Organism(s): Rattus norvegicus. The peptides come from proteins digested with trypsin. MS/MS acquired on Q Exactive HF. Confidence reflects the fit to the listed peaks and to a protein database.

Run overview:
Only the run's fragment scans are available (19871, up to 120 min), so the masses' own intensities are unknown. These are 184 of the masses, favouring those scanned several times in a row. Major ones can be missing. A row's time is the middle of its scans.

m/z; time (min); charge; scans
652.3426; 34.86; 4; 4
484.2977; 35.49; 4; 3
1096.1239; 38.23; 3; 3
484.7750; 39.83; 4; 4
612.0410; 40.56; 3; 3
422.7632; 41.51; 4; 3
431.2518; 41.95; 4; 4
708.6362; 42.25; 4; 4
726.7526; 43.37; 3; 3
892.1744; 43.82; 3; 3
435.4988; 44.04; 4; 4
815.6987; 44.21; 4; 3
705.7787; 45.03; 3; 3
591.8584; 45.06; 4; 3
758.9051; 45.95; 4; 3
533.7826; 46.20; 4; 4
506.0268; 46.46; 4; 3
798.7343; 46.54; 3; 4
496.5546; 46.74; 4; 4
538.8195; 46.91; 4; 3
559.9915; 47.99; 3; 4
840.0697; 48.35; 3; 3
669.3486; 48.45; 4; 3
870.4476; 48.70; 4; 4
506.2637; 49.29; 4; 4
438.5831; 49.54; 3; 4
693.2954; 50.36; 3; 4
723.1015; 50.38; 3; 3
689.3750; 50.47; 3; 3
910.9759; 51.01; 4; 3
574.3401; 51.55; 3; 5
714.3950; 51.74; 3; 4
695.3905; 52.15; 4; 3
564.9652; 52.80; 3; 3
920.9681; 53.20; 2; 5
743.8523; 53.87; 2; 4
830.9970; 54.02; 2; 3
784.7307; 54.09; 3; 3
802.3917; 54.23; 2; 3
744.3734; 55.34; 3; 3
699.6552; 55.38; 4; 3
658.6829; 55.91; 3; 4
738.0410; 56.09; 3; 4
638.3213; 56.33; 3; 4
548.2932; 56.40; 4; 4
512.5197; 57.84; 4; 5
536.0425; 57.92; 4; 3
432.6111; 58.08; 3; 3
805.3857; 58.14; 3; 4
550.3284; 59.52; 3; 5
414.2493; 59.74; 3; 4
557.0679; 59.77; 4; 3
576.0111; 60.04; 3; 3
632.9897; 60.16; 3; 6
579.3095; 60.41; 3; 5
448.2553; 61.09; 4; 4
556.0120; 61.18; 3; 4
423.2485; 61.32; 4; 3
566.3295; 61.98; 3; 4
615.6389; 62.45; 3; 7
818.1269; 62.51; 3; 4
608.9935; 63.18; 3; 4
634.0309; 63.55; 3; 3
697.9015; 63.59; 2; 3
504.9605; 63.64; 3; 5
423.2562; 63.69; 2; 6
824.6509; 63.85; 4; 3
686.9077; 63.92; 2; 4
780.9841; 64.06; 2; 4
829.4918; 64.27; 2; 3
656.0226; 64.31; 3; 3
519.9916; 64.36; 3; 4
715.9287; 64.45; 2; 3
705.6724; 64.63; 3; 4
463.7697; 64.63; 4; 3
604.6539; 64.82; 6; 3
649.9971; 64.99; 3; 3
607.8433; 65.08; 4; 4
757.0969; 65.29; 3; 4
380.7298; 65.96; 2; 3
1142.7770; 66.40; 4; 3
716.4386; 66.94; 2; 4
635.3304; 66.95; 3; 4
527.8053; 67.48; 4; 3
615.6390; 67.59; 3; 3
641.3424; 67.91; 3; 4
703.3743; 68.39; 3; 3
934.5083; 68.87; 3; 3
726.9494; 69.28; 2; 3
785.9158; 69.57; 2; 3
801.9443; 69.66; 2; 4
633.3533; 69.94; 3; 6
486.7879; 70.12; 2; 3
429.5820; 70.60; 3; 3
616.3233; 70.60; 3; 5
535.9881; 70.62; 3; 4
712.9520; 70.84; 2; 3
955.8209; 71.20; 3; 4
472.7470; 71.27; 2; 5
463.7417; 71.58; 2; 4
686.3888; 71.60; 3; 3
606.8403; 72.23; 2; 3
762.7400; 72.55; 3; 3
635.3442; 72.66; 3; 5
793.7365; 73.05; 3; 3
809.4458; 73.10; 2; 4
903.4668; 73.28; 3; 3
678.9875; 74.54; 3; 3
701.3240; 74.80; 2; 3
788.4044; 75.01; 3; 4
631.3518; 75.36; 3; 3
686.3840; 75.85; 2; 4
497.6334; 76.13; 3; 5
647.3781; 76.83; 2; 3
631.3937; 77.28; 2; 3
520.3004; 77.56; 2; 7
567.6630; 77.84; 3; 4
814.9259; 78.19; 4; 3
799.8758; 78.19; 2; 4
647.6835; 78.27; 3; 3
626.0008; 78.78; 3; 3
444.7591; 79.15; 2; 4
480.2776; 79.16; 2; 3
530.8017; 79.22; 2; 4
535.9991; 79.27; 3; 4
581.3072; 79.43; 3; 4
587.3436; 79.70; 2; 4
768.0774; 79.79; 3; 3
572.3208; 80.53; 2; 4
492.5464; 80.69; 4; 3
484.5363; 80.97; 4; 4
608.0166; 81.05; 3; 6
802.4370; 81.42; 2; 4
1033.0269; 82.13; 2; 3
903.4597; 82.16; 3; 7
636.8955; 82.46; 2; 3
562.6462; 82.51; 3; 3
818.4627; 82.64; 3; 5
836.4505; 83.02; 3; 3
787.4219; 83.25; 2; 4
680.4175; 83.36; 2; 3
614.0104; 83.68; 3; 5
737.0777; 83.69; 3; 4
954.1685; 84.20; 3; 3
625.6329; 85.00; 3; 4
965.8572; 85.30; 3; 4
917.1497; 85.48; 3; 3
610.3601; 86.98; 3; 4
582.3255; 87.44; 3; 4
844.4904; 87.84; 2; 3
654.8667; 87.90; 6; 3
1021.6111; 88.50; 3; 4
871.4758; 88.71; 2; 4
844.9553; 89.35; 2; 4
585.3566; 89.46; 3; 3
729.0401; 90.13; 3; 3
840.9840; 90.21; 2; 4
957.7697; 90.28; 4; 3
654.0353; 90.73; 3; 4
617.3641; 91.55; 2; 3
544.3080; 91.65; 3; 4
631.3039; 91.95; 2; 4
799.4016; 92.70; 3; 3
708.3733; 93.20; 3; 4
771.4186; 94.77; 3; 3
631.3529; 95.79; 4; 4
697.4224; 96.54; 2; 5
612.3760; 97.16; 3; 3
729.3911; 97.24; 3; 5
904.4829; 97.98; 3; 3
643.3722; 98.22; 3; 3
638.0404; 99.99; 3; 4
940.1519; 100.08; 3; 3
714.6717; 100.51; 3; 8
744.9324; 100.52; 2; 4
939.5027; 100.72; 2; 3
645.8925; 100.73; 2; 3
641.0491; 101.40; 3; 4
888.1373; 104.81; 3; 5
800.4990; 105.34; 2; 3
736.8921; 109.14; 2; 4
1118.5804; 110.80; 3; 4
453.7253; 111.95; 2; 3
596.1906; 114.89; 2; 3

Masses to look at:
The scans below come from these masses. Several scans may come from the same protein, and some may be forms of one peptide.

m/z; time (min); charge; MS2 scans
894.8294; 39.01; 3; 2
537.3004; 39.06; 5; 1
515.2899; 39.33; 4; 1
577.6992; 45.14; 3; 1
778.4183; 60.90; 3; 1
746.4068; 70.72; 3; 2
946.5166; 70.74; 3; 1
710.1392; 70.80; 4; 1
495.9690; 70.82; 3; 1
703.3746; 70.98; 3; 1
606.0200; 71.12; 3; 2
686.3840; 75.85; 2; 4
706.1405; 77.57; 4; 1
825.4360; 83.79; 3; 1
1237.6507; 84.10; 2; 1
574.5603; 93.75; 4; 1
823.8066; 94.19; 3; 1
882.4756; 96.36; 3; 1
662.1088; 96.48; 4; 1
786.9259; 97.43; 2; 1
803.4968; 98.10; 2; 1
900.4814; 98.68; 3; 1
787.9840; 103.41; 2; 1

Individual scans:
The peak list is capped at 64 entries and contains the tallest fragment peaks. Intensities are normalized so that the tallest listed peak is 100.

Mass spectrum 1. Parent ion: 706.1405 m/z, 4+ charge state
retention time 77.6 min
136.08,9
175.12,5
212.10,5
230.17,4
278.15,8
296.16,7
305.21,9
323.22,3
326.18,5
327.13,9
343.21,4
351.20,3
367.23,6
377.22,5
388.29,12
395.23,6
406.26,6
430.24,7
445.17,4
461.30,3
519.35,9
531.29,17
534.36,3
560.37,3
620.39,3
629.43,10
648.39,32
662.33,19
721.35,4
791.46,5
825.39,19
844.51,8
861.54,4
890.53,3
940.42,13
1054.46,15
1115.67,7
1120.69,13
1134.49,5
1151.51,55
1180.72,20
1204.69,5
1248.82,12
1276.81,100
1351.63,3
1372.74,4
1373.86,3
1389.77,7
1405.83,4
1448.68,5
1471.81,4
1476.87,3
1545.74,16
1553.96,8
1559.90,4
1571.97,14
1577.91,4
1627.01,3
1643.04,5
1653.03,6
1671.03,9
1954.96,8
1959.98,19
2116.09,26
Matched peaks:
| m/z | ion |
|---|---|
| 175.12 | y(1) +R |
| 343.21 | y(3) +PA |
| 430.24 | y(4) +S |
| 531.29 | y(5) +T |
| 662.33 | y(6) +M |
| 825.39 | y(7) +Y |
| 940.42 | y(8) +D |
| 1054.46 | y(9) +N |
| 1151.51 | y(10) +P |
| 1351.63 | y(12) +TV |
| 1448.68 | y(13) +P |
| 1545.74 | y(14) +P |
| 406.26 | b(1) +(tmtpro)-T |
| 519.35 | b(2) +L |
| 648.39 | b(3) +E |
| 844.51 | b(5) +PV |
| 1276.81 | b(6) +K(tmtpro) |
| 1373.86 | b(7) +P |
| 1571.97 | b(9) +PT |
| 1671.03 | b(10) +V |
| 326.18 | y(3)-NH3 |
| 1134.49 | y(10)-NH3 |
| 1553.96 | b(9)-H2O |
| 1653.03 | b(10)-H2O |
| 620.39 | a(3) |
| 1248.82 | a(6) |
| 1643.04 | a(10) |
| 212.10 | internal PN |
| 278.15 | internal PPT-H2O |
| 296.16 | internal PPT |
| 327.13 | internal PND |
| 395.23 | internal PPTV |
| 629.43 | internal PVK(tmtpro) |
| 136.08 | imm. Y |
| 305.21 | whole tag |
Candidate: (tmtpro)-TLEPVK(tmtpro)PPTVPNDYMTSPAR - 0.99

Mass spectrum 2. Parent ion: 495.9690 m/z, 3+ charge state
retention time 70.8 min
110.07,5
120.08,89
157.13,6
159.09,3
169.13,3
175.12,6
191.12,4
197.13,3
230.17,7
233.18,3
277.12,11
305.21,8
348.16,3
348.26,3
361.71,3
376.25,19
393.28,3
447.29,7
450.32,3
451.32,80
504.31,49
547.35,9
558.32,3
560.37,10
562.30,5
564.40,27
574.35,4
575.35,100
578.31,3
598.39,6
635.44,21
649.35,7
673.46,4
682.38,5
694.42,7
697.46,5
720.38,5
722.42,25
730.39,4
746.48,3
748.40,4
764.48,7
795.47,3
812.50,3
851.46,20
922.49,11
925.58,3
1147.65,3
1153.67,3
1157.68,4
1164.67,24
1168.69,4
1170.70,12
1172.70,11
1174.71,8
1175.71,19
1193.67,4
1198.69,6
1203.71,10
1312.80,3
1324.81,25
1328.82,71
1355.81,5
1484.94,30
Matched peaks:
| m/z | ion |
|---|---|
| 451.32 | y(1) +K(tmtpro) |
| 564.40 | y(2) +I |
| 635.44 | y(3) +A |
| 764.48 | y(4) +E |
| 376.25 | b(1) +(tmtpro)-A |
| 504.31 | b(2) +Q |
| 575.35 | b(3) +A |
| 722.42 | b(4) +F |
| 851.46 | b(5) +E |
| 922.49 | b(6) +A |
| 746.48 | y(4)-H2O |
| 558.32 | b(3)-NH3 |
| 348.26 | a(1) |
| 547.35 | a(3) |
| 694.42 | a(4) |
| 277.12 | internal FE |
| 348.16 | internal AFE |
| 120.08 | imm. F |
| 305.21 | whole tag |
Candidate: (tmtpro)-AQAFEAIK(tmtpro) - 0.99

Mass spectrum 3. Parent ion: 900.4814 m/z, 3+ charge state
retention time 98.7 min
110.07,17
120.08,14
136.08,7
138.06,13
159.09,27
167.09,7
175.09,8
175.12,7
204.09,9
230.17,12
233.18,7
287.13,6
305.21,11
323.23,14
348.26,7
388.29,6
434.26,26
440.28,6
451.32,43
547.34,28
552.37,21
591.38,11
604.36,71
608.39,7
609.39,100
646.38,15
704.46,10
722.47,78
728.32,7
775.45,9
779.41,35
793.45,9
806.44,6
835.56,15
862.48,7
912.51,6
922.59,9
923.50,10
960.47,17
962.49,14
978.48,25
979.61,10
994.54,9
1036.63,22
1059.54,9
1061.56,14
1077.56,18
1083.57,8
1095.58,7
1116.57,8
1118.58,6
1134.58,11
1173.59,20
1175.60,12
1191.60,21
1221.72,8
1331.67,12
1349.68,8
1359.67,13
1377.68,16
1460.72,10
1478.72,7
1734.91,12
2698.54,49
Matched peaks:
| m/z | ion |
|---|---|
| 451.32 | y(1) +K(tmtpro) |
| 552.37 | y(2) +T |
| 609.39 | y(3) +G |
| 722.47 | y(4) +L |
| 835.56 | y(5) +I |
| 922.59 | y(6) +S |
| 979.61 | y(7) +G |
| 1036.63 | y(8) +G |
| 1221.72 | y(10) +GQ |
| 434.26 | b(1) +(tmtpro)-E |
| 547.34 | b(2) +I |
| 604.36 | b(3) +G |
| 806.44 | b(4) +W(ox) |
| 978.48 | b(6) +GD |
| 1077.56 | b(7) +V |
| 1134.58 | b(8) +G |
| 1191.60 | b(9) +G |
| 1377.68 | b(10) +W |
| 1478.72 | b(11) +T |
| 591.38 | y(3)-H2O |
| 704.46 | y(4)-H2O |
| 960.47 | b(6)-H2O |
| 1059.54 | b(7)-H2O |
| 1116.57 | b(8)-H2O |
| 1173.59 | b(9)-H2O |
| 1359.67 | b(10)-H2O |
| 1460.72 | b(11)-H2O |
| 1349.68 | a(10) |
| 287.13 | internal TGQ |
| 159.09 | imm. W |
| 305.21 | whole tag |
Candidate: (tmtpro)-EIGW(ox)GDVGGWTGQGGSILGTK(tmtpro) - 0.75

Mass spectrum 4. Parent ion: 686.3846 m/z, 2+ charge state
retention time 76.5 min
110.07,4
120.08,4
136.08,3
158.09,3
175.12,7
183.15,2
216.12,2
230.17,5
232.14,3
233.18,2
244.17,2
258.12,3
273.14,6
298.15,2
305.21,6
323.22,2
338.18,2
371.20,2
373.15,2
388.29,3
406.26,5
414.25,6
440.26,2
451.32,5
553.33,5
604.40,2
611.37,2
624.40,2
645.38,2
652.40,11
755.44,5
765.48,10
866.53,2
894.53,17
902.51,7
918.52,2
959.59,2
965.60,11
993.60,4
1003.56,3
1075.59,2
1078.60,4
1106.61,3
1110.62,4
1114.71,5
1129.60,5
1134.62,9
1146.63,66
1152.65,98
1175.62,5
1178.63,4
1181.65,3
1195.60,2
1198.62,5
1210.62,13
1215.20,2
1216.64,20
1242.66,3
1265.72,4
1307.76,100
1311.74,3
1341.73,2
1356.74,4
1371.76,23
Matched peaks:
| m/z | ion |
|---|---|
| 175.12 | y(1) +R |
| 232.14 | y(2) +G |
| 406.26 | b(1) +(tmtpro)-T |
| 553.33 | b(2) +F |
| 652.40 | b(3) +V |
| 765.48 | b(4) +L |
| 894.53 | b(5) +E |
| 993.60 | b(6) +V |
| 158.09 | y(1)-NH3 |
| 414.25 | y(4)-CH4SO |
| 755.44 | y(7)-CH4SO |
| 902.51 | y(8)-CH4SO |
| 624.40 | a(3) |
| 866.53 | a(5) |
| 965.60 | a(6) |
| 1371.76 | prec |
| 120.08 | imm. F |
| 305.21 | whole tag |
Candidate: (tmtpro)-TFVLEVM(ox)GR - 0.90

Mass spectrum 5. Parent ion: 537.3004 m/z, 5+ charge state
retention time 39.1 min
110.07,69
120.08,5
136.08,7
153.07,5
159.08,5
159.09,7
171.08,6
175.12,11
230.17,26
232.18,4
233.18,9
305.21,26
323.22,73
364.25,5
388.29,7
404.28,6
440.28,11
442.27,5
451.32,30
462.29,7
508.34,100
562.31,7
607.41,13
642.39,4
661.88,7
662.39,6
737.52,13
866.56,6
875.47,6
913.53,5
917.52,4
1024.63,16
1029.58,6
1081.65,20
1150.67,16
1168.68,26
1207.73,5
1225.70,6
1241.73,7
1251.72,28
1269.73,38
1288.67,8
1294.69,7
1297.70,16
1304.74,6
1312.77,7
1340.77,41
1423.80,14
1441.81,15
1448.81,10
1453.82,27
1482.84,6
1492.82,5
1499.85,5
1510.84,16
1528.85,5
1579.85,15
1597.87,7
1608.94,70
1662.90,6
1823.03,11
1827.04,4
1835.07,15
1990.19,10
Matched peaks:
| m/z | ion |
|---|---|
| 451.32 | y(1) +K(tmtpro) |
| 508.34 | y(2) +G |
| 607.41 | y(3) +V |
| 737.52 | b(1) +(tmtpro)-K(tmtpro) |
| 866.56 | b(2) +E |
| 462.29 | b(3)^2 +G |
| 1024.63 | b(4) +T |
| 1081.65 | b(5) +G |
| 1168.68 | b(6) +S |
| 1269.73 | b(7) +T |
| 1340.77 | b(8) +A |
| 1441.81 | b(9) +T |
| 1528.85 | b(10) +S |
| 1150.67 | b(6)-H2O |
| 1251.72 | b(7)-H2O |
| 661.88 | b(8)-H2O^2 |
| 1423.80 | b(9)-H2O |
| 1510.84 | b(10)-H2O |
| 1597.87 | b(11)-H2O |
| 1241.73 | a(7) |
| 1312.77 | a(8) |
| 159.08 | internal GT |
| 305.21 | whole tag |
Candidate: (tmtpro)-K(tmtpro)EGTGSTATSSSSTGGAVGK(tmtpro) - 0.99

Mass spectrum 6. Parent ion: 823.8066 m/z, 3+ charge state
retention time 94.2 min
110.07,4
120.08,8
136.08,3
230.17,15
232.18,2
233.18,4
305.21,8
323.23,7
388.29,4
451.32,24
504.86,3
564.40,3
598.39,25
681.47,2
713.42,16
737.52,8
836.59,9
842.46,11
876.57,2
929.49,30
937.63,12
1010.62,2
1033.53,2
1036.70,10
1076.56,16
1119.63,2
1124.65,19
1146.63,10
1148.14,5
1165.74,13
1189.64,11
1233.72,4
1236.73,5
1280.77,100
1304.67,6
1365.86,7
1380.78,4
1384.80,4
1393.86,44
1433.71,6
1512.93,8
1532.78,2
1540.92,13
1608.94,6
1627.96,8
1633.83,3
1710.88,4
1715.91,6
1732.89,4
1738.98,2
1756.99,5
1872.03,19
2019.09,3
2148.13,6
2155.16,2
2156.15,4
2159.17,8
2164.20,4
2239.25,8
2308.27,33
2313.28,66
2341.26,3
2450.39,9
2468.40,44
Matched peaks:
| m/z | ion |
|---|---|
| 451.32 | y(1) +K(tmtpro) |
| 598.39 | y(2) +F |
| 713.42 | y(3) +D |
| 842.46 | y(4) +E |
| 929.49 | y(5) +S |
| 1076.56 | y(6) +F |
| 1189.64 | y(7) +L |
| 1304.67 | y(8) +D |
| 1433.71 | y(9) +E |
| 1532.78 | y(10) +V |
| 1633.83 | y(11) +T |
| 1732.89 | y(12) +V |
| 737.52 | b(1) +(tmtpro)-K(tmtpro) |
| 836.59 | b(2) +V |
| 937.63 | b(3) +T |
| 1036.70 | b(4) +V |
| 1165.74 | b(5) +E |
| 1280.77 | b(6) +D |
| 1393.86 | b(7) +L |
| 1540.92 | b(8) +F |
| 1627.96 | b(9) +S |
| 1756.99 | b(10) +E |
| 1872.03 | b(11) +D |
| 2019.09 | b(12) +F |
| 1738.98 | b(10)-H2O |
| 1365.86 | a(7) |
| 1512.93 | a(8) |
| 120.08 | imm. F |
| 305.21 | whole tag |
Candidate: (tmtpro)-K(tmtpro)VTVEDLFSEDFK(tmtpro) - 0.99

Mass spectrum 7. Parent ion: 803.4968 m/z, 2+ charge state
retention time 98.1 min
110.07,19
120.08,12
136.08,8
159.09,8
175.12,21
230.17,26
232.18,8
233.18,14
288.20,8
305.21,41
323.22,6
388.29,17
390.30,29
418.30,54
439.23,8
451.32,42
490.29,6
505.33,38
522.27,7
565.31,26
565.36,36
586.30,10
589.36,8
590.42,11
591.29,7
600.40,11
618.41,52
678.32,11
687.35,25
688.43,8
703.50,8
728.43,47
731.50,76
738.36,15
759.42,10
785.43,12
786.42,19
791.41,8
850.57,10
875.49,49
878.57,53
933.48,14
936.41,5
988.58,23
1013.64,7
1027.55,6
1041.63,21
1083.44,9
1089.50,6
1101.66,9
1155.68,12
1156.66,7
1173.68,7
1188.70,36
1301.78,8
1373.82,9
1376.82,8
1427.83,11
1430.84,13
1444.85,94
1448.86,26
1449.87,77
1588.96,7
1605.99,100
Matched peaks:
| m/z | ion |
|---|---|
| 451.32 | y(1) +K(tmtpro) |
| 565.36 | y(2) +N |
| 728.43 | y(3) +Y |
| 875.49 | y(4) +F |
| 988.58 | y(5) +L |
| 1101.66 | y(6) +L |
| 1188.70 | y(7) +S |
| 418.30 | b(1) +(tmtpro)-I |
| 505.33 | b(2) +S |
| 618.41 | b(3) +L |
| 731.50 | b(4) +L |
| 878.57 | b(5) +F |
| 1041.63 | b(6) +Y |
| 1155.68 | b(7) +N |
| 600.40 | b(3)-H2O |
| 390.30 | a(1) |
| 590.42 | a(3) |
| 703.50 | a(4) |
| 850.57 | a(5) |
| 1013.64 | a(6) |
| 1605.99 | prec |
| 120.08 | imm. F |
| 136.08 | imm. Y |
| 305.21 | whole tag |
Candidate: (tmtpro)-ISLLFYNK(tmtpro) - 0.99

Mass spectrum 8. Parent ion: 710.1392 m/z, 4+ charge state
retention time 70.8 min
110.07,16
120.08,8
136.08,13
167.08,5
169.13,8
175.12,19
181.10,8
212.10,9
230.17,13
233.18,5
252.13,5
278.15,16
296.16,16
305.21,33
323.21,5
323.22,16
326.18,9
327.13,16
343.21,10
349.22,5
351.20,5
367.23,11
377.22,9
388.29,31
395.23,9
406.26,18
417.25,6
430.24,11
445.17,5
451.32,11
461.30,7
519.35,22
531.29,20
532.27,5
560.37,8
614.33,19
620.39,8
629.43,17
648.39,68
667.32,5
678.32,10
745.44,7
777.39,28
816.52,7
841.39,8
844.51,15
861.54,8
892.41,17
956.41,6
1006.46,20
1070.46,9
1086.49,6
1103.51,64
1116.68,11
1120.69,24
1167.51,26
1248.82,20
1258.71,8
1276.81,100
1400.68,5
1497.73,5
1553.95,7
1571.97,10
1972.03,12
Against scan 1, this peptide measures about 15.99 Da heavier. Recurring here: scan 1's b(3), b(5), b(6), b(9), y(1), y(3), y(4) and y(5). Moved by the same mass: scan 1's y(6) to 678.32, y(7) to 841.39, y(8) to 956.41, y(9) to 1070.46, y(10) to 1167.51.
Matched peaks:
| m/z | ion |
|---|---|
| 175.12 | y(1) +R |
| 343.21 | y(3) +PA |
| 430.24 | y(4) +S |
| 531.29 | y(5) +T |
| 678.32 | y(6) +M(ox) |
| 841.39 | y(7) +Y |
| 956.41 | y(8) +D |
| 1070.46 | y(9) +N |
| 1167.51 | y(10) +P |
| 406.26 | b(1) +(tmtpro)-T |
| 519.35 | b(2) +L |
| 648.39 | b(3) +E |
| 745.44 | b(4) +P |
| 844.51 | b(5) +V |
| 1276.81 | b(6) +K(tmtpro) |
| 1571.97 | b(9) +PPT |
| 326.18 | y(3)-NH3 |
| 614.33 | y(6)-CH4SO |
| 777.39 | y(7)-CH4SO |
| 892.41 | y(8)-CH4SO |
| 1006.46 | y(9)-CH4SO |
| 1103.51 | y(10)-CH4SO |
| 1400.68 | y(13)-CH4SO |
| 1497.73 | y(14)-CH4SO |
| 1553.95 | b(9)-H2O |
| 620.39 | a(3) |
| 816.52 | a(5) |
| 1248.82 | a(6) |
| 212.10 | internal PN |
| 278.15 | internal PPT-H2O |
| 296.16 | internal PPT |
| 327.13 | internal PND |
| 395.23 | internal PPTV |
| 629.43 | internal PVK(tmtpro) |
| 136.08 | imm. Y |
| 305.21 | whole tag |
Candidate: (tmtpro)-TLEPVK(tmtpro)PPTVPNDYM(ox)TSPAR - 0.99

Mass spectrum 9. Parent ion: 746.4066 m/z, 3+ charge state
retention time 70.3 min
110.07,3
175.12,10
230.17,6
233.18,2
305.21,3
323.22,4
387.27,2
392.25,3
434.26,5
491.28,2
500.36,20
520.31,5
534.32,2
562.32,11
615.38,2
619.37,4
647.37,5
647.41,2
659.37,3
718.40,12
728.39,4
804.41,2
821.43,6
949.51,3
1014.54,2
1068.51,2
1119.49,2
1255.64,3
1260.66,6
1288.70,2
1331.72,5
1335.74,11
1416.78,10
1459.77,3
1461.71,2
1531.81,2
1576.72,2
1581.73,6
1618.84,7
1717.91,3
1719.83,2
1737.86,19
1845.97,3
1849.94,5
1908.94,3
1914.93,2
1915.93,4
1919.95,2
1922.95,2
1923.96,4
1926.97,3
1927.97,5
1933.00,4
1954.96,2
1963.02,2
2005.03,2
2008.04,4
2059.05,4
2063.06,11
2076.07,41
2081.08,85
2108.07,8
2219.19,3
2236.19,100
Matched peaks: nothing assigned
Candidate: no reliable match

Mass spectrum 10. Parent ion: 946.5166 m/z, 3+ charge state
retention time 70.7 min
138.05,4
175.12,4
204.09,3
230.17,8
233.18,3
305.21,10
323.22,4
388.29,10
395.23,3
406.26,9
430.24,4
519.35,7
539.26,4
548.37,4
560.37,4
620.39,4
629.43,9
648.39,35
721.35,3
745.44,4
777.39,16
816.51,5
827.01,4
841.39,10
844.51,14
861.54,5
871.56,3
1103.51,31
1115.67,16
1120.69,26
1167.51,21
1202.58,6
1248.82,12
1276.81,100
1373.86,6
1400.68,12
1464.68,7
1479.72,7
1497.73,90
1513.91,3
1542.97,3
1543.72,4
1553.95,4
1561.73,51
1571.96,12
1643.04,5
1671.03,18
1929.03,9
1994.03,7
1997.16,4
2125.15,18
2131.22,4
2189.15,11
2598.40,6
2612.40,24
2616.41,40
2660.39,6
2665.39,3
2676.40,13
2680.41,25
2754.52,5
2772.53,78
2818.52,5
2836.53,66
The same neutral mass as scan 8, in a different charge state and at about the same time. The peaks in common include scan 8's b(4), b(5), b(6), b(9), y(1), y(4), y(7) and y(10).
Matched peaks:
| m/z | ion |
|---|---|
| 175.12 | y(1) +R |
| 430.24 | y(4) +SPA |
| 841.39 | y(7) +YM(ox)T |
| 1167.51 | y(10) +PND |
| 1464.68 | y(13) +PTV |
| 1561.73 | y(14) +P |
| 1994.03 | y(15) +K(tmtpro) |
| 406.26 | b(1) +(tmtpro)-T |
| 519.35 | b(2) +L |
| 648.39 | b(3) +E |
| 745.44 | b(4) +P |
| 844.51 | b(5) +V |
| 1276.81 | b(6) +K(tmtpro) |
| 1373.86 | b(7) +P |
| 1571.96 | b(9) +PT |
| 1671.03 | b(10) +V |
| 1997.16 | b(13) +PND |
| 777.39 | y(7)-CH4SO |
| 1103.51 | y(10)-CH4SO |
| 1202.58 | y(11)-CH4SO |
| 1400.68 | y(13)-CH4SO |
| 1497.73 | y(14)-CH4SO |
| 1543.72 | y(14)-H2O |
| 1553.95 | b(9)-H2O |
| 827.01 | b(10)-H2O^2 |
| 620.39 | a(3) |
| 816.51 | a(5) |
| 1248.82 | a(6) |
| 1643.04 | a(10) |
| 395.23 | internal PPTV |
| 629.43 | internal PVK(tmtpro) |
| 305.21 | whole tag |
Candidate: (tmtpro)-TLEPVK(tmtpro)PPTVPNDYM(ox)TSPAR - 0.99

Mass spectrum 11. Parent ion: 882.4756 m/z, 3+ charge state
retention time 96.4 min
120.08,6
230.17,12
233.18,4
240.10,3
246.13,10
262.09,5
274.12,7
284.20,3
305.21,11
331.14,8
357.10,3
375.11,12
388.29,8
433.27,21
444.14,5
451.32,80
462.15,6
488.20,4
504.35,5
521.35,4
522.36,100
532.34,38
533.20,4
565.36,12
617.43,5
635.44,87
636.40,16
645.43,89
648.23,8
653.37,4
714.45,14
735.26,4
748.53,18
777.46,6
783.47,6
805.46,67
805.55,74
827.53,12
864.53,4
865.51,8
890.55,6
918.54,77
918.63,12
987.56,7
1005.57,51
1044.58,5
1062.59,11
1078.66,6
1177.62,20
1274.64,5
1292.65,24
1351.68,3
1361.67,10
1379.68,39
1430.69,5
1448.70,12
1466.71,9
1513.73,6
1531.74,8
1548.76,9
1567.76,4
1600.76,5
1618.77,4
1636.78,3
Matched peaks:
| m/z | ion |
|---|---|
| 451.32 | y(1) +K(tmtpro) |
| 522.36 | y(2) +A |
| 635.44 | y(3) +L |
| 748.53 | y(4) +I |
| 805.55 | y(5) +G |
| 918.63 | y(6) +I |
| 1078.66 | y(7) +C(cam) |
| 433.27 | b(1) +(tmtpro)-Q |
| 532.34 | b(2) +V |
| 645.43 | b(3) +I |
| 805.46 | b(4) +C(cam) |
| 918.54 | b(5) +L |
| 1005.57 | b(6) +S |
| 1062.59 | b(7) +G |
| 1177.62 | b(8) +D |
| 1292.65 | b(9) +D |
| 1379.68 | b(10) +S |
| 1466.71 | b(11) +S |
| 1567.76 | b(12) +T |
| 987.56 | b(6)-H2O |
| 1044.58 | b(7)-H2O |
| 1274.64 | b(9)-H2O |
| 1361.67 | b(10)-H2O |
| 1448.70 | b(11)-H2O |
| 504.35 | a(2) |
| 617.43 | a(3) |
| 777.46 | a(4) |
| 890.55 | a(5) |
| 1351.68 | a(10) |
| 246.13 | internal IC(cam)-CO |
| 262.09 | internal TC(cam) |
| 274.12 | internal IC(cam) |
| 284.20 | internal IGI |
| 331.14 | internal C(cam)IG |
| 375.11 | internal SGDD |
| 305.21 | whole tag |
Candidate: (tmtpro)-QVIC(cam)LSGDDSSTC(cam)IGILAK(tmtpro) - 0.99

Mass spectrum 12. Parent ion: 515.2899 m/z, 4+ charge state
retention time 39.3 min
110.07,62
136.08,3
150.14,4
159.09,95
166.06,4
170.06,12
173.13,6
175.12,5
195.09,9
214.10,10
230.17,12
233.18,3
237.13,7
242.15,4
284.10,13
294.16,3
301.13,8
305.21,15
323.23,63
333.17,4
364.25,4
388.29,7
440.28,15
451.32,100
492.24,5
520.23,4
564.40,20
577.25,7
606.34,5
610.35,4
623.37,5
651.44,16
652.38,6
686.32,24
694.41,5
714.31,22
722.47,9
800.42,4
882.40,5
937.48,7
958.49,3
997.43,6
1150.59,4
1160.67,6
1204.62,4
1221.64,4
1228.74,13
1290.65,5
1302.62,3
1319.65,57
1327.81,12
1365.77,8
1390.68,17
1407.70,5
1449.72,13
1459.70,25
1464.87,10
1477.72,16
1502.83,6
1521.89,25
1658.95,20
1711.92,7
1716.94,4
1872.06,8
Matched peaks:
| m/z | ion |
|---|---|
| 451.32 | y(1) +K(tmtpro) |
| 564.40 | y(2) +I |
| 651.44 | y(3) +S |
| 722.47 | y(4) +A |
| 1221.64 | b(8) |
| 1407.70 | b(10) +DA |
| 1204.62 | b(8)-NH3 |
| 1319.65 | b(9)-NH3 |
| 1390.68 | b(10)-NH3 |
| 1477.72 | b(11)-NH3 |
| 195.09 | internal HG |
| 237.13 | internal VH |
| 294.16 | internal VHG |
| 110.07 | imm. H |
| 159.09 | imm. W |
| 305.21 | whole tag |
Candidate: (tmtpro)-WNVHGHVSDASIK(tmtpro) - 0.99

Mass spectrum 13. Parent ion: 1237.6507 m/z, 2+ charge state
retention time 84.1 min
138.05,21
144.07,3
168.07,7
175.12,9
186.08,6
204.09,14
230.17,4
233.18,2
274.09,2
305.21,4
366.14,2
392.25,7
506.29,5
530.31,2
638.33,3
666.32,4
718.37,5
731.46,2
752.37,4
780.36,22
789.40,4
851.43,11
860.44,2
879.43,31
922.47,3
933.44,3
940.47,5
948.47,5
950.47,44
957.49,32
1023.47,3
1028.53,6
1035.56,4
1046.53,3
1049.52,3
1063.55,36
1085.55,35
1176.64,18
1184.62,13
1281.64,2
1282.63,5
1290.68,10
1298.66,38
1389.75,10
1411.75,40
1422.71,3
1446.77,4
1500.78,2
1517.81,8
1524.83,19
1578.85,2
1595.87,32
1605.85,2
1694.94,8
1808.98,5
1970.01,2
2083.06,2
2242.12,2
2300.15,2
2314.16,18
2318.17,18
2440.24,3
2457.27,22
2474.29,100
Matched peaks:
| m/z | ion |
|---|---|
| 175.12 | y(1) +R |
| 530.31 | y(5) |
| 718.37 | y(7) +GM |
| 789.40 | y(8) +A |
| 860.44 | y(9) +A |
| 957.49 | y(10) +P |
| 1028.53 | y(11) +A |
| 1085.55 | y(12) +G |
| 1184.62 | y(13) +V |
| 1298.66 | y(14) +N |
| 1411.75 | y(15) +I |
| 1524.83 | y(16) +I |
| 1595.87 | y(17) +A |
| 1694.94 | y(18) +V |
| 1808.98 | y(19) +N |
| 2083.06 | y(21) +NC(cam) |
| 392.25 | b(1) +(tmtpro)-S |
| 506.29 | b(2) +N |
| 666.32 | b(3) +C(cam) |
| 780.36 | b(4) +N |
| 879.43 | b(5) +V |
| 950.47 | b(6) +A |
| 1063.55 | b(7) +I |
| 1176.64 | b(8) +I |
| 1290.68 | b(9) +N |
| 1389.75 | b(10) +V |
| 1446.77 | b(11) +G |
| 1517.81 | b(12) +A |
| 940.47 | y(10)-NH3 |
| 1281.64 | y(14)-NH3 |
| 1578.85 | y(17)-NH3 |
| 933.44 | b(6)-NH3 |
| 1046.53 | b(7)-NH3 |
| 1500.78 | b(12)-NH3 |
| 638.33 | a(3) |
| 752.37 | a(4) |
| 851.43 | a(5) |
| 922.47 | a(6) |
| 1035.56 | a(7) |
| 2474.29 | prec |
| 305.21 | whole tag |
Candidate: (tmtpro)-SNC(cam)NVAIINVGAPAAGMNAAVR - 0.99

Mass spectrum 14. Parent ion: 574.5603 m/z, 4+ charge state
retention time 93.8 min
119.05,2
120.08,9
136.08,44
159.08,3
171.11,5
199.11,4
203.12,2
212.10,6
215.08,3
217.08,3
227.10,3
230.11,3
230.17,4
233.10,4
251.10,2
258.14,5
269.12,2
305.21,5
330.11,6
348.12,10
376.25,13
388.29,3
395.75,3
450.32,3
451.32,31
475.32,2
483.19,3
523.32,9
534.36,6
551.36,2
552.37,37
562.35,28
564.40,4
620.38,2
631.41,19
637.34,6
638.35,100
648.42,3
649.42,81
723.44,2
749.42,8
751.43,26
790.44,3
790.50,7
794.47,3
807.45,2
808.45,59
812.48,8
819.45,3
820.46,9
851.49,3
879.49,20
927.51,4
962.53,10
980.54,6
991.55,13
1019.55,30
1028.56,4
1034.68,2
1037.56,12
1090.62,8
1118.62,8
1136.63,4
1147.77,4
Matched peaks:
| m/z | ion |
|---|---|
| 451.32 | y(1) +K(tmtpro) |
| 552.37 | y(2) +T |
| 649.42 | y(3) +P |
| 812.48 | y(4) +Y |
| 927.51 | y(5) +D |
| 1028.56 | y(6) +T |
| 376.25 | b(1) +(tmtpro)-A |
| 523.32 | b(2) +F |
| 638.35 | b(3) +D |
| 751.43 | b(4) +L |
| 808.45 | b(5) +G |
| 879.49 | b(6) +A |
| 980.54 | b(7) +T |
| 1037.56 | b(8) +G |
| 1136.63 | b(9) +V |
| 534.36 | y(2)-H2O |
| 631.41 | y(3)-H2O |
| 794.47 | y(4)-H2O |
| 790.44 | b(5)-H2O |
| 962.53 | b(7)-H2O |
| 1019.55 | b(8)-H2O |
| 1118.62 | b(9)-H2O |
| 723.44 | a(4) |
| 851.49 | a(6) |
| 159.08 | internal TG |
| 171.11 | internal LG |
| 199.11 | internal PT |
| 212.10 | internal GAT-H2O |
| 215.08 | internal MT-H2O |
| 217.08 | internal TD |
| 230.11 | internal GAT |
| 233.10 | internal MT |
| 258.14 | internal TGV |
| 330.11 | internal MTD-H2O |
| 348.12 | internal MTD |
| 120.08 | imm. F |
| 136.08 | imm. Y |
| 305.21 | whole tag |
Candidate: (tmtpro)-AFDLGATGVMTDYPTK(tmtpro) - 0.99
Further peaks fit a co-eluting peptide: (tmtpro)-MIAEAIPELK(tmtpro), charge 3, m/z 575.02; its peaks: y(2) 564.40, b(3) 620.38, b(4) 749.42, y(4) 790.50, b(5) 820.46

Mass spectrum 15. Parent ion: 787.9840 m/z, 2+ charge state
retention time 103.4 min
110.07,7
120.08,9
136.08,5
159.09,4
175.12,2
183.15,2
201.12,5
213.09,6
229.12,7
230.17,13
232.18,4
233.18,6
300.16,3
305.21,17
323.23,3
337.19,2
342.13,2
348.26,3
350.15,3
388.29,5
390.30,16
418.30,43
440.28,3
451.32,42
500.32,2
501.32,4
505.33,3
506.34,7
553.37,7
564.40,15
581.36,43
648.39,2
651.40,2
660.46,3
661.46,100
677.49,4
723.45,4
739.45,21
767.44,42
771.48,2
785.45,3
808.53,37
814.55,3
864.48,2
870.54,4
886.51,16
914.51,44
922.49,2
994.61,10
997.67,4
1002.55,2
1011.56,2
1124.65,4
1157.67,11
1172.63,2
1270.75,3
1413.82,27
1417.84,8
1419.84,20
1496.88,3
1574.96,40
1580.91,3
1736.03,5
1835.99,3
Matched peaks:
| m/z | ion |
|---|---|
| 451.32 | y(1) +K(tmtpro) |
| 564.40 | y(2) +L |
| 661.46 | y(3) +P |
| 808.53 | y(4) +F |
| 994.61 | y(5) +W |
| 1157.67 | y(6) +Y |
| 418.30 | b(1) +(tmtpro)-L |
| 581.36 | b(2) +Y |
| 767.44 | b(3) +W |
| 914.51 | b(4) +F |
| 1011.56 | b(5) +P |
| 1124.65 | b(6) +L |
| 390.30 | a(1) |
| 553.37 | a(2) |
| 739.45 | a(3) |
| 886.51 | a(4) |
| 1574.96 | prec |
| 350.15 | internal YW |
| 120.08 | imm. F |
| 136.08 | imm. Y |
| 159.09 | imm. W |
| 305.21 | whole tag |
Candidate: (tmtpro)-LYWFPLK(tmtpro) - 0.99

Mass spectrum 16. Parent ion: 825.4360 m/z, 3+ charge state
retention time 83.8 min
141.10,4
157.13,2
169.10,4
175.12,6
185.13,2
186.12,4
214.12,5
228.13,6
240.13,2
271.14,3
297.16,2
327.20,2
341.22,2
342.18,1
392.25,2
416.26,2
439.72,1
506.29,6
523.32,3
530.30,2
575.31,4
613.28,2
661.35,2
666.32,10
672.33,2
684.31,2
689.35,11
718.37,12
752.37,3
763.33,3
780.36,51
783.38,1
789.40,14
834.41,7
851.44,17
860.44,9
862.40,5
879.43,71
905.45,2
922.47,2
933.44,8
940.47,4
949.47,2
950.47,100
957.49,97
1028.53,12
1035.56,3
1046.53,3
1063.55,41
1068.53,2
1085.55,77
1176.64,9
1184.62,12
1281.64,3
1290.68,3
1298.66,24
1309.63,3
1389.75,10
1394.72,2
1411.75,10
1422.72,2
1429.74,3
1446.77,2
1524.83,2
The same neutral mass as scan 13, at another charge and at about the same time. The peaks in common include scan 13's y(9), y(10), y(11), y(12), y(13), y(14), y(15) and y(16).
Matched peaks:
| m/z | ion |
|---|---|
| 175.12 | y(1) +R |
| 416.26 | y(4) +AAV |
| 530.30 | y(5) +N |
| 661.35 | y(6) +M |
| 718.37 | y(7) +G |
| 789.40 | y(8) +A |
| 860.44 | y(9) +A |
| 957.49 | y(10) +P |
| 1028.53 | y(11) +A |
| 1085.55 | y(12) +G |
| 1184.62 | y(13) +V |
| 1298.66 | y(14) +N |
| 1411.75 | y(15) +I |
| 1524.83 | y(16) +I |
| 392.25 | b(1) +(tmtpro)-S |
| 506.29 | b(2) +N |
| 666.32 | b(3) +C(cam) |
| 780.36 | b(4) +N |
| 879.43 | b(5) +V |
| 950.47 | b(6) +A |
| 1063.55 | b(7) +I |
| 1176.64 | b(8) +I |
| 1290.68 | b(9) +N |
| 1389.75 | b(10) +V |
| 1446.77 | b(11) +G |
| 940.47 | y(10)-NH3 |
| 1068.53 | y(12)-NH3 |
| 1281.64 | y(14)-NH3 |
| 1394.72 | y(15)-NH3 |
| 763.33 | b(4)-NH3 |
| 862.40 | b(5)-NH3 |
| 933.44 | b(6)-NH3 |
| 1046.53 | b(7)-NH3 |
| 1429.74 | b(11)-NH3 |
| 752.37 | a(4) |
| 851.44 | a(5) |
| 922.47 | a(6) |
| 1035.56 | a(7) |
| 141.10 | internal AP-CO |
| 157.13 | internal AI-CO |
| 169.10 | internal AP |
| 185.13 | internal AI |
| 186.12 | internal NV-CO |
| 214.12 | internal NV |
| 228.13 | internal IN |
| 240.13 | internal APA |
| 271.14 | internal NVG |
| 297.16 | internal GAPA |
| 327.20 | internal INV |
| 341.22 | internal IIN |
| 342.18 | internal NVGA |
Candidate: (tmtpro)-SNC(cam)NVAIINVGAPAAGMNAAVR - 0.99

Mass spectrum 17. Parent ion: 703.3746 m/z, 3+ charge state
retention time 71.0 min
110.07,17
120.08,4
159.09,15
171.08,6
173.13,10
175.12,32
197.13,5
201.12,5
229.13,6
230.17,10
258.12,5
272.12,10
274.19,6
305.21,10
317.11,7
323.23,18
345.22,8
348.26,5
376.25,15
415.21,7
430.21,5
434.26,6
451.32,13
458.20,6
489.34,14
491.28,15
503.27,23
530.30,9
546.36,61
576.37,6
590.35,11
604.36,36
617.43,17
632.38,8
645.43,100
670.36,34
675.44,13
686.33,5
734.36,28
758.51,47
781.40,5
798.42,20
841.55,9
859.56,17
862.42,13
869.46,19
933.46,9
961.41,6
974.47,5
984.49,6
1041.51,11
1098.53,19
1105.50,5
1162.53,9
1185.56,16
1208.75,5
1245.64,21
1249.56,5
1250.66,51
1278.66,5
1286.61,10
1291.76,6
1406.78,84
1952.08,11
Matched peaks:
| m/z | ion |
|---|---|
| 175.12 | y(1) +R |
| 274.19 | y(2) +V |
| 345.22 | y(3) +A |
| 530.30 | y(5) +NA |
| 734.36 | y(7) +GM(ox) |
| 862.42 | y(8) +Q |
| 933.46 | y(9) +A |
| 1105.50 | y(11) +GD |
| 1162.53 | y(12) +G |
| 1249.56 | y(13) +S |
| 376.25 | b(1) +(tmtpro)-A |
| 489.34 | b(2) +I |
| 546.36 | b(3) +G |
| 645.43 | b(4) +V |
| 758.51 | b(5) +L |
| 859.56 | b(6) +T |
| 670.36 | y(7)-CH4SO |
| 798.42 | y(8)-CH4SO |
| 869.46 | y(9)-CH4SO |
| 984.49 | y(10)-CH4SO |
| 1041.51 | y(11)-CH4SO |
| 1098.53 | y(12)-CH4SO |
| 1185.56 | y(13)-CH4SO |
| 1286.61 | y(14)-CH4SO |
| 841.55 | b(6)-H2O |
| 348.26 | a(1) |
| 617.43 | a(4) |
| 317.11 | internal SGGD |
| 305.21 | whole tag |
Candidate: (tmtpro)-AIGVLTSGGDAQGM(ox)NAAVR - 0.99

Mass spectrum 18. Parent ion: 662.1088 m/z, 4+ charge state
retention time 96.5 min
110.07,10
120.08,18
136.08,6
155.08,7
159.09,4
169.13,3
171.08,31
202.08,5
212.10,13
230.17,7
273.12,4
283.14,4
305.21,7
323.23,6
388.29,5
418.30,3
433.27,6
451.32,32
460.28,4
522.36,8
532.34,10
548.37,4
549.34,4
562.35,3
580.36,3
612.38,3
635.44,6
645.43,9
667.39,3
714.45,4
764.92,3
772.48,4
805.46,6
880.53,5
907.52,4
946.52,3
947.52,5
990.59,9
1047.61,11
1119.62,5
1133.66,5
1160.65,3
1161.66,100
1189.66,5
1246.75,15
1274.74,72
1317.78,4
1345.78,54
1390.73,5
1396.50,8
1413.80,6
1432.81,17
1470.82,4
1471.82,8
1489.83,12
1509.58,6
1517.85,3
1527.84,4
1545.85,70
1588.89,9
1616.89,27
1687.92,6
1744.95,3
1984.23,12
The same neutral mass as scan 11, at another charge and at about the same time. The peaks in common include that scan's b(1), b(2), b(3), b(4), y(1), y(2) and y(3).
Matched peaks:
| m/z | ion |
|---|---|
| 451.32 | y(1) +K(tmtpro) |
| 522.36 | y(2) +A |
| 635.44 | y(3) +L |
| 433.27 | b(1) +(tmtpro)-Q |
| 532.34 | b(2) +V |
| 645.43 | b(3) +I |
| 805.46 | b(4) +C(cam) |
| 305.21 | whole tag |
Candidate: (tmtpro)-QVIC(cam)LSGDDSSTC(cam)IGILAK(tmtpro) - 0.90

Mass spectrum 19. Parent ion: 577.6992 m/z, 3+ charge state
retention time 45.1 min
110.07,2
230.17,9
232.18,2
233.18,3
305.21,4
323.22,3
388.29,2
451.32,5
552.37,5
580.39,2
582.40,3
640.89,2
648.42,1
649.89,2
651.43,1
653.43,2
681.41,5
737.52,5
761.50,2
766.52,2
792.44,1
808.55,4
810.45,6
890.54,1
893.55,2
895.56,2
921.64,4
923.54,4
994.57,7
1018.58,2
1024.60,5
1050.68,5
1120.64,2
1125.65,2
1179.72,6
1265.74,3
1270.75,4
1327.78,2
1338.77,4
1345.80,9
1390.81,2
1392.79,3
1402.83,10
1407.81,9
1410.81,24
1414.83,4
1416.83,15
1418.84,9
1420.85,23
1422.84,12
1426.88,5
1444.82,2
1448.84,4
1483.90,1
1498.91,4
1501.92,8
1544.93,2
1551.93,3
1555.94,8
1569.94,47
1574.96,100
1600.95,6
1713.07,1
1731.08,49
Matched peaks:
| m/z | ion |
|---|---|
| 451.32 | y(1) +K(tmtpro) |
| 552.37 | y(2) +T |
| 681.41 | y(3) +E |
| 810.45 | y(4) +E |
| 923.54 | y(5) +L |
| 994.57 | y(6) +A |
| 737.52 | b(1) +(tmtpro)-K(tmtpro) |
| 808.55 | b(2) +A |
| 921.64 | b(3) +L |
| 1050.68 | b(4) +E |
| 1179.72 | b(5) +E |
| 640.89 | b(6)^2 +T |
| 792.44 | y(4)-H2O |
| 1731.08 | prec |
| 305.21 | whole tag |
Candidate: (tmtpro)-K(tmtpro)ALEETK(tmtpro) - 0.90

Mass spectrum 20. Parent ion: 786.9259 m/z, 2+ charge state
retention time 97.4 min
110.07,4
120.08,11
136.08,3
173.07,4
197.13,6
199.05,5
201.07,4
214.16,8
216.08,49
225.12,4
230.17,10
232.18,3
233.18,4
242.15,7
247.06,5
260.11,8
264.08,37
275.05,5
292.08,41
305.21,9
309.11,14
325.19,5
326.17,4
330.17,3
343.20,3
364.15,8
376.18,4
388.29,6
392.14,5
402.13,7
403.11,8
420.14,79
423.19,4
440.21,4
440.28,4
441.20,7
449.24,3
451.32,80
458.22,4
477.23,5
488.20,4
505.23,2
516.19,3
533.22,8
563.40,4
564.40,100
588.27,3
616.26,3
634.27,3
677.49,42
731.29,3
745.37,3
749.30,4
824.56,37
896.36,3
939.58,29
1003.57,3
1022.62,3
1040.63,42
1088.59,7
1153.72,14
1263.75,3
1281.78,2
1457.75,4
Matched peaks:
| m/z | ion |
|---|---|
| 451.32 | y(1) +K(tmtpro) |
| 564.40 | y(2) +L |
| 677.49 | y(3) +I |
| 824.56 | y(4) +F |
| 939.58 | y(5) +D |
| 1040.63 | y(6) +T |
| 1153.72 | y(7) +L |
| 1281.78 | y(8) +Q |
| 292.08 | b(2) +C(cam)M |
| 420.14 | b(3) +Q |
| 533.22 | b(4) +L |
| 634.27 | b(5) +T |
| 749.30 | b(6) +D |
| 896.36 | b(7) +F |
| 1022.62 | y(6)-H2O |
| 402.13 | b(3)-H2O |
| 403.11 | b(3)-NH3 |
| 516.19 | b(4)-NH3 |
| 616.26 | b(5)-H2O |
| 731.29 | b(6)-H2O |
| 264.08 | a(2) |
| 392.14 | a(3) |
| 505.23 | a(4) |
| 214.16 | internal QL-CO |
| 242.15 | internal QL |
| 260.11 | internal MQ |
| 325.19 | internal QLT-H2O |
| 330.17 | internal LTD |
| 343.20 | internal QLT |
| 364.15 | internal TDF |
| 458.22 | internal QLTD |
| 477.23 | internal LTDF |
| 120.08 | imm. F |
| 305.21 | whole tag |
Candidate: C(cam)MQLTDFILK(tmtpro) - 0.99

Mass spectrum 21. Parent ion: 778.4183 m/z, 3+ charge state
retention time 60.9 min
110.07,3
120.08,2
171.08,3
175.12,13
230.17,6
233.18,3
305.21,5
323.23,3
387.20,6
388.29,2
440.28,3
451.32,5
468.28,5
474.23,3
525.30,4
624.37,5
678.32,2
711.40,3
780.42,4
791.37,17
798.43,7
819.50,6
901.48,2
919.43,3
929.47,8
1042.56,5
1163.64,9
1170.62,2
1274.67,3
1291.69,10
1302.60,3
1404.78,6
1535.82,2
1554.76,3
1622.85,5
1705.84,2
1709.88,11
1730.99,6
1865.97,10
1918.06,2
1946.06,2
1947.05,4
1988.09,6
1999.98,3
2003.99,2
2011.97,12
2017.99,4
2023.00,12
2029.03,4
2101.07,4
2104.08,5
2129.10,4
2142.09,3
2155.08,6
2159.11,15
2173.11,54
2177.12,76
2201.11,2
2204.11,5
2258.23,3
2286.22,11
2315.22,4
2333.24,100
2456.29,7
Matched peaks:
| m/z | ion |
|---|---|
| 175.12 | y(1) +R |
| 387.20 | y(3) +PD |
| 819.50 | y(4) +K(tmtpro) |
| 1163.64 | y(7) +SQE |
| 1291.69 | y(8) +Q |
| 1404.78 | y(9) +I |
| 1535.82 | y(10) +M |
| 1622.85 | y(11) +S |
| 1709.88 | y(12) +S |
| 1865.97 | y(14) +GV |
| 468.28 | b(1) +(tmtpro)-Y |
| 525.30 | b(2) +G |
| 624.37 | b(3) +V |
| 711.40 | b(4) +S |
| 798.43 | b(5) +S |
| 929.47 | b(6) +M |
| 1042.56 | b(7) +I |
| 1170.62 | b(8) +Q |
| 1947.05 | b(12) |
| 1274.67 | y(8)-NH3 |
| 780.42 | b(5)-H2O |
| 2142.09 | b(14)-NH3 |
| 440.28 | a(1) |
| 901.48 | a(6) |
| 2333.24 | prec |
| 305.21 | whole tag |
Candidate: (tmtpro)-YGVSSMIQSQEK(tmtpro)PDR - 0.99

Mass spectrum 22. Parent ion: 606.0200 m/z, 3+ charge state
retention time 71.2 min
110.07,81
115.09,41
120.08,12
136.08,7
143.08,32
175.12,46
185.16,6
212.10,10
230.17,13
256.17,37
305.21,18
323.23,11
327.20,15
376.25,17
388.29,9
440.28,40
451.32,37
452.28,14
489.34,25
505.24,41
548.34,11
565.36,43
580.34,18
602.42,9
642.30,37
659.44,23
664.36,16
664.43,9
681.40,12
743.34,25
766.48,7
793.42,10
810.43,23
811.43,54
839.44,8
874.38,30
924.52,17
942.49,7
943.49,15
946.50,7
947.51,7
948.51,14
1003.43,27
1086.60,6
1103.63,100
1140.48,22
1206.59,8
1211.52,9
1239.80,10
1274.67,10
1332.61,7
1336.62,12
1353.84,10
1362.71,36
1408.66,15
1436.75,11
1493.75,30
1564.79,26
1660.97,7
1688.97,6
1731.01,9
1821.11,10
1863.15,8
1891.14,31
Matched peaks:
| m/z | ion |
|---|---|
| 451.32 | y(1) +K(tmtpro) |
| 565.36 | y(2) +N |
| 664.43 | y(3) +V |
| 452.28 | b(1) +(tmtpro)-F |
| 580.34 | b(2) +Q |
| 681.40 | b(3) +T |
| 810.43 | b(4) +E |
| 548.34 | y(2)-NH3 |
| 664.36 | b(3)-NH3 |
| 120.08 | imm. F |
| 305.21 | whole tag |
Candidate: (tmtpro)-FQTEIQTVNK(tmtpro) - 0.90

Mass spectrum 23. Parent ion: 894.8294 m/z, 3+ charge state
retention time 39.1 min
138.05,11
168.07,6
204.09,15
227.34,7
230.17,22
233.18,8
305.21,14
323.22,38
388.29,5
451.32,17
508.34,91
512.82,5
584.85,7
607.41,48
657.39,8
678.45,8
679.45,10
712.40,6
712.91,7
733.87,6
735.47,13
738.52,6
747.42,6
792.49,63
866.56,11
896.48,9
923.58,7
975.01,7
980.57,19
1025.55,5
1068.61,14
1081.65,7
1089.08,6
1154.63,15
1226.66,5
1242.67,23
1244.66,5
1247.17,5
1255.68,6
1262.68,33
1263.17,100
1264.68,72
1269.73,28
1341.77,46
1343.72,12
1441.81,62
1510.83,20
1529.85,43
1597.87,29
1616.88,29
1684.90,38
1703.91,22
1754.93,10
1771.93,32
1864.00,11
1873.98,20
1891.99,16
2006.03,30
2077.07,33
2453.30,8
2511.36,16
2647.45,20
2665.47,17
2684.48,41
Same neutral mass as scan 5, at another charge and at about the same time. The peaks in common include scan 5's b(2), b(5), b(7), b(9), y(1), y(2) and y(3).
Matched peaks:
| m/z | ion |
|---|---|
| 451.32 | y(1) +K(tmtpro) |
| 508.34 | y(2) +G |
| 607.41 | y(3) +V |
| 678.45 | y(4) +A |
| 735.47 | y(5) +G |
| 792.49 | y(6) +G |
| 980.57 | y(8) +ST |
| 1154.63 | y(10) +SS |
| 866.56 | b(2) +(tmtpro)-K(tmtpro)E |
| 923.58 | b(3) +G |
| 512.82 | b(4)^2 +T |
| 1081.65 | b(5) +G |
| 584.85 | b(6)^2 +S |
| 1269.73 | b(7) +T |
| 1441.81 | b(9) +AT |
| 1510.83 | b(10)-H2O |
| 1597.87 | b(11)-H2O |
| 1684.90 | b(12)-H2O |
| 1771.93 | b(13)-H2O |
| 305.21 | whole tag |
Candidate: (tmtpro)-K(tmtpro)EGTGSTATSSSSTGGAVGK(tmtpro) - 0.99

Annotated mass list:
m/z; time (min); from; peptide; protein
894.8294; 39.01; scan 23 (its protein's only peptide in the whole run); (tmtpro)-K(tmtpro)EGTGSTATSSSSTGGAVGK(tmtpro); Eif3h (rests on one peptide)
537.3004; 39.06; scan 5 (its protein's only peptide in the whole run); (tmtpro)-K(tmtpro)EGTGSTATSSSSTGGAVGK(tmtpro); Eif3h (rests on one peptide)
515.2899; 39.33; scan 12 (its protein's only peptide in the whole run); (tmtpro)-WNVHGHVSDASIK(tmtpro); Tubgcp6 (rests on one peptide)
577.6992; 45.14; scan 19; (tmtpro)-K(tmtpro)ALEETK(tmtpro); Abi1
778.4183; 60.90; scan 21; (tmtpro)-YGVSSMIQSQEK(tmtpro)PDR; Dars1
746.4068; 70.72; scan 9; unassigned; -
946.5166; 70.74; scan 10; (tmtpro)-TLEPVK(tmtpro)PPTVPNDYM(ox)TSPAR; Abi1
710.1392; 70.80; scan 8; (tmtpro)-TLEPVK(tmtpro)PPTVPNDYM(ox)TSPAR; Abi1
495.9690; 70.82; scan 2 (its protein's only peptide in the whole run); (tmtpro)-AQAFEAIK(tmtpro); Mrpl57 (rests on one peptide)
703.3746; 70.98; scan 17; (tmtpro)-AIGVLTSGGDAQGM(ox)NAAVR; Pfkp (or a close relative)
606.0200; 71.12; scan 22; (tmtpro)-FQTEIQTVNK(tmtpro); Dars1
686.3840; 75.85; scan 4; (tmtpro)-TFVLEVM(ox)GR; Pfkp (or a close relative)
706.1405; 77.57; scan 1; (tmtpro)-TLEPVK(tmtpro)PPTVPNDYMTSPAR; Abi1
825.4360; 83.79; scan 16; (tmtpro)-SNC(cam)NVAIINVGAPAAGMNAAVR; Pfkp
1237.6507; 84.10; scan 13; (tmtpro)-SNC(cam)NVAIINVGAPAAGMNAAVR; Pfkp
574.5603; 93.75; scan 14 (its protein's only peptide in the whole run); (tmtpro)-AFDLGATGVMTDYPTK(tmtpro); Gdpd1 (rests on one peptide)
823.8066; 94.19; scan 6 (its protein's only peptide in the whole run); (tmtpro)-K(tmtpro)VTVEDLFSEDFK(tmtpro); Dpp6 (rests on one peptide)
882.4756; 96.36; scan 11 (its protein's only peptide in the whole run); (tmtpro)-QVIC(cam)LSGDDSSTC(cam)IGILAK(tmtpro); Edc4 (rests on one peptide)
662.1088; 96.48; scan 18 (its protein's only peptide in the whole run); (tmtpro)-QVIC(cam)LSGDDSSTC(cam)IGILAK(tmtpro); Edc4 (rests on one peptide)
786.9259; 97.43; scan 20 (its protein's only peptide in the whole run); C(cam)MQLTDFILK(tmtpro); Rpl14 (rests on one peptide)
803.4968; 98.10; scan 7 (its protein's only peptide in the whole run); (tmtpro)-ISLLFYNK(tmtpro); Adcy2 (rests on one peptide)
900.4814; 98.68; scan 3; (tmtpro)-EIGW(ox)GDVGGWTGQGGSILGTK(tmtpro) (uncertain); Pfkp, if the peptide is right
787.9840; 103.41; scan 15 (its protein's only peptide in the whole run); (tmtpro)-LYWFPLK(tmtpro); Cers1 (rests on one peptide)

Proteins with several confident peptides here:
- Scans 1, 8, 10 and 19: 2 peptides of Abl interactor 1 (Abi1, Q9QZM5). These scans cover residues 45-51 and 195-214 of its 476 residues.
- Scans 4, 13, 16 and 17: 3 peptides of ATP-dependent 6-phosphofructokinase, platelet type (Pfkp, P47860). These scans cover residues 26-44, 211-219 and 409-430 of its 788 residues. 2 of the peptides could also come from a close relative. Scan 3 may belong here too.
- Scans 21 and 22: 2 peptides of Aspartate--tRNA ligase, cytoplasmic (Dars1, P15178). These scans cover residues 29-43 and 321-330 of its 501 residues.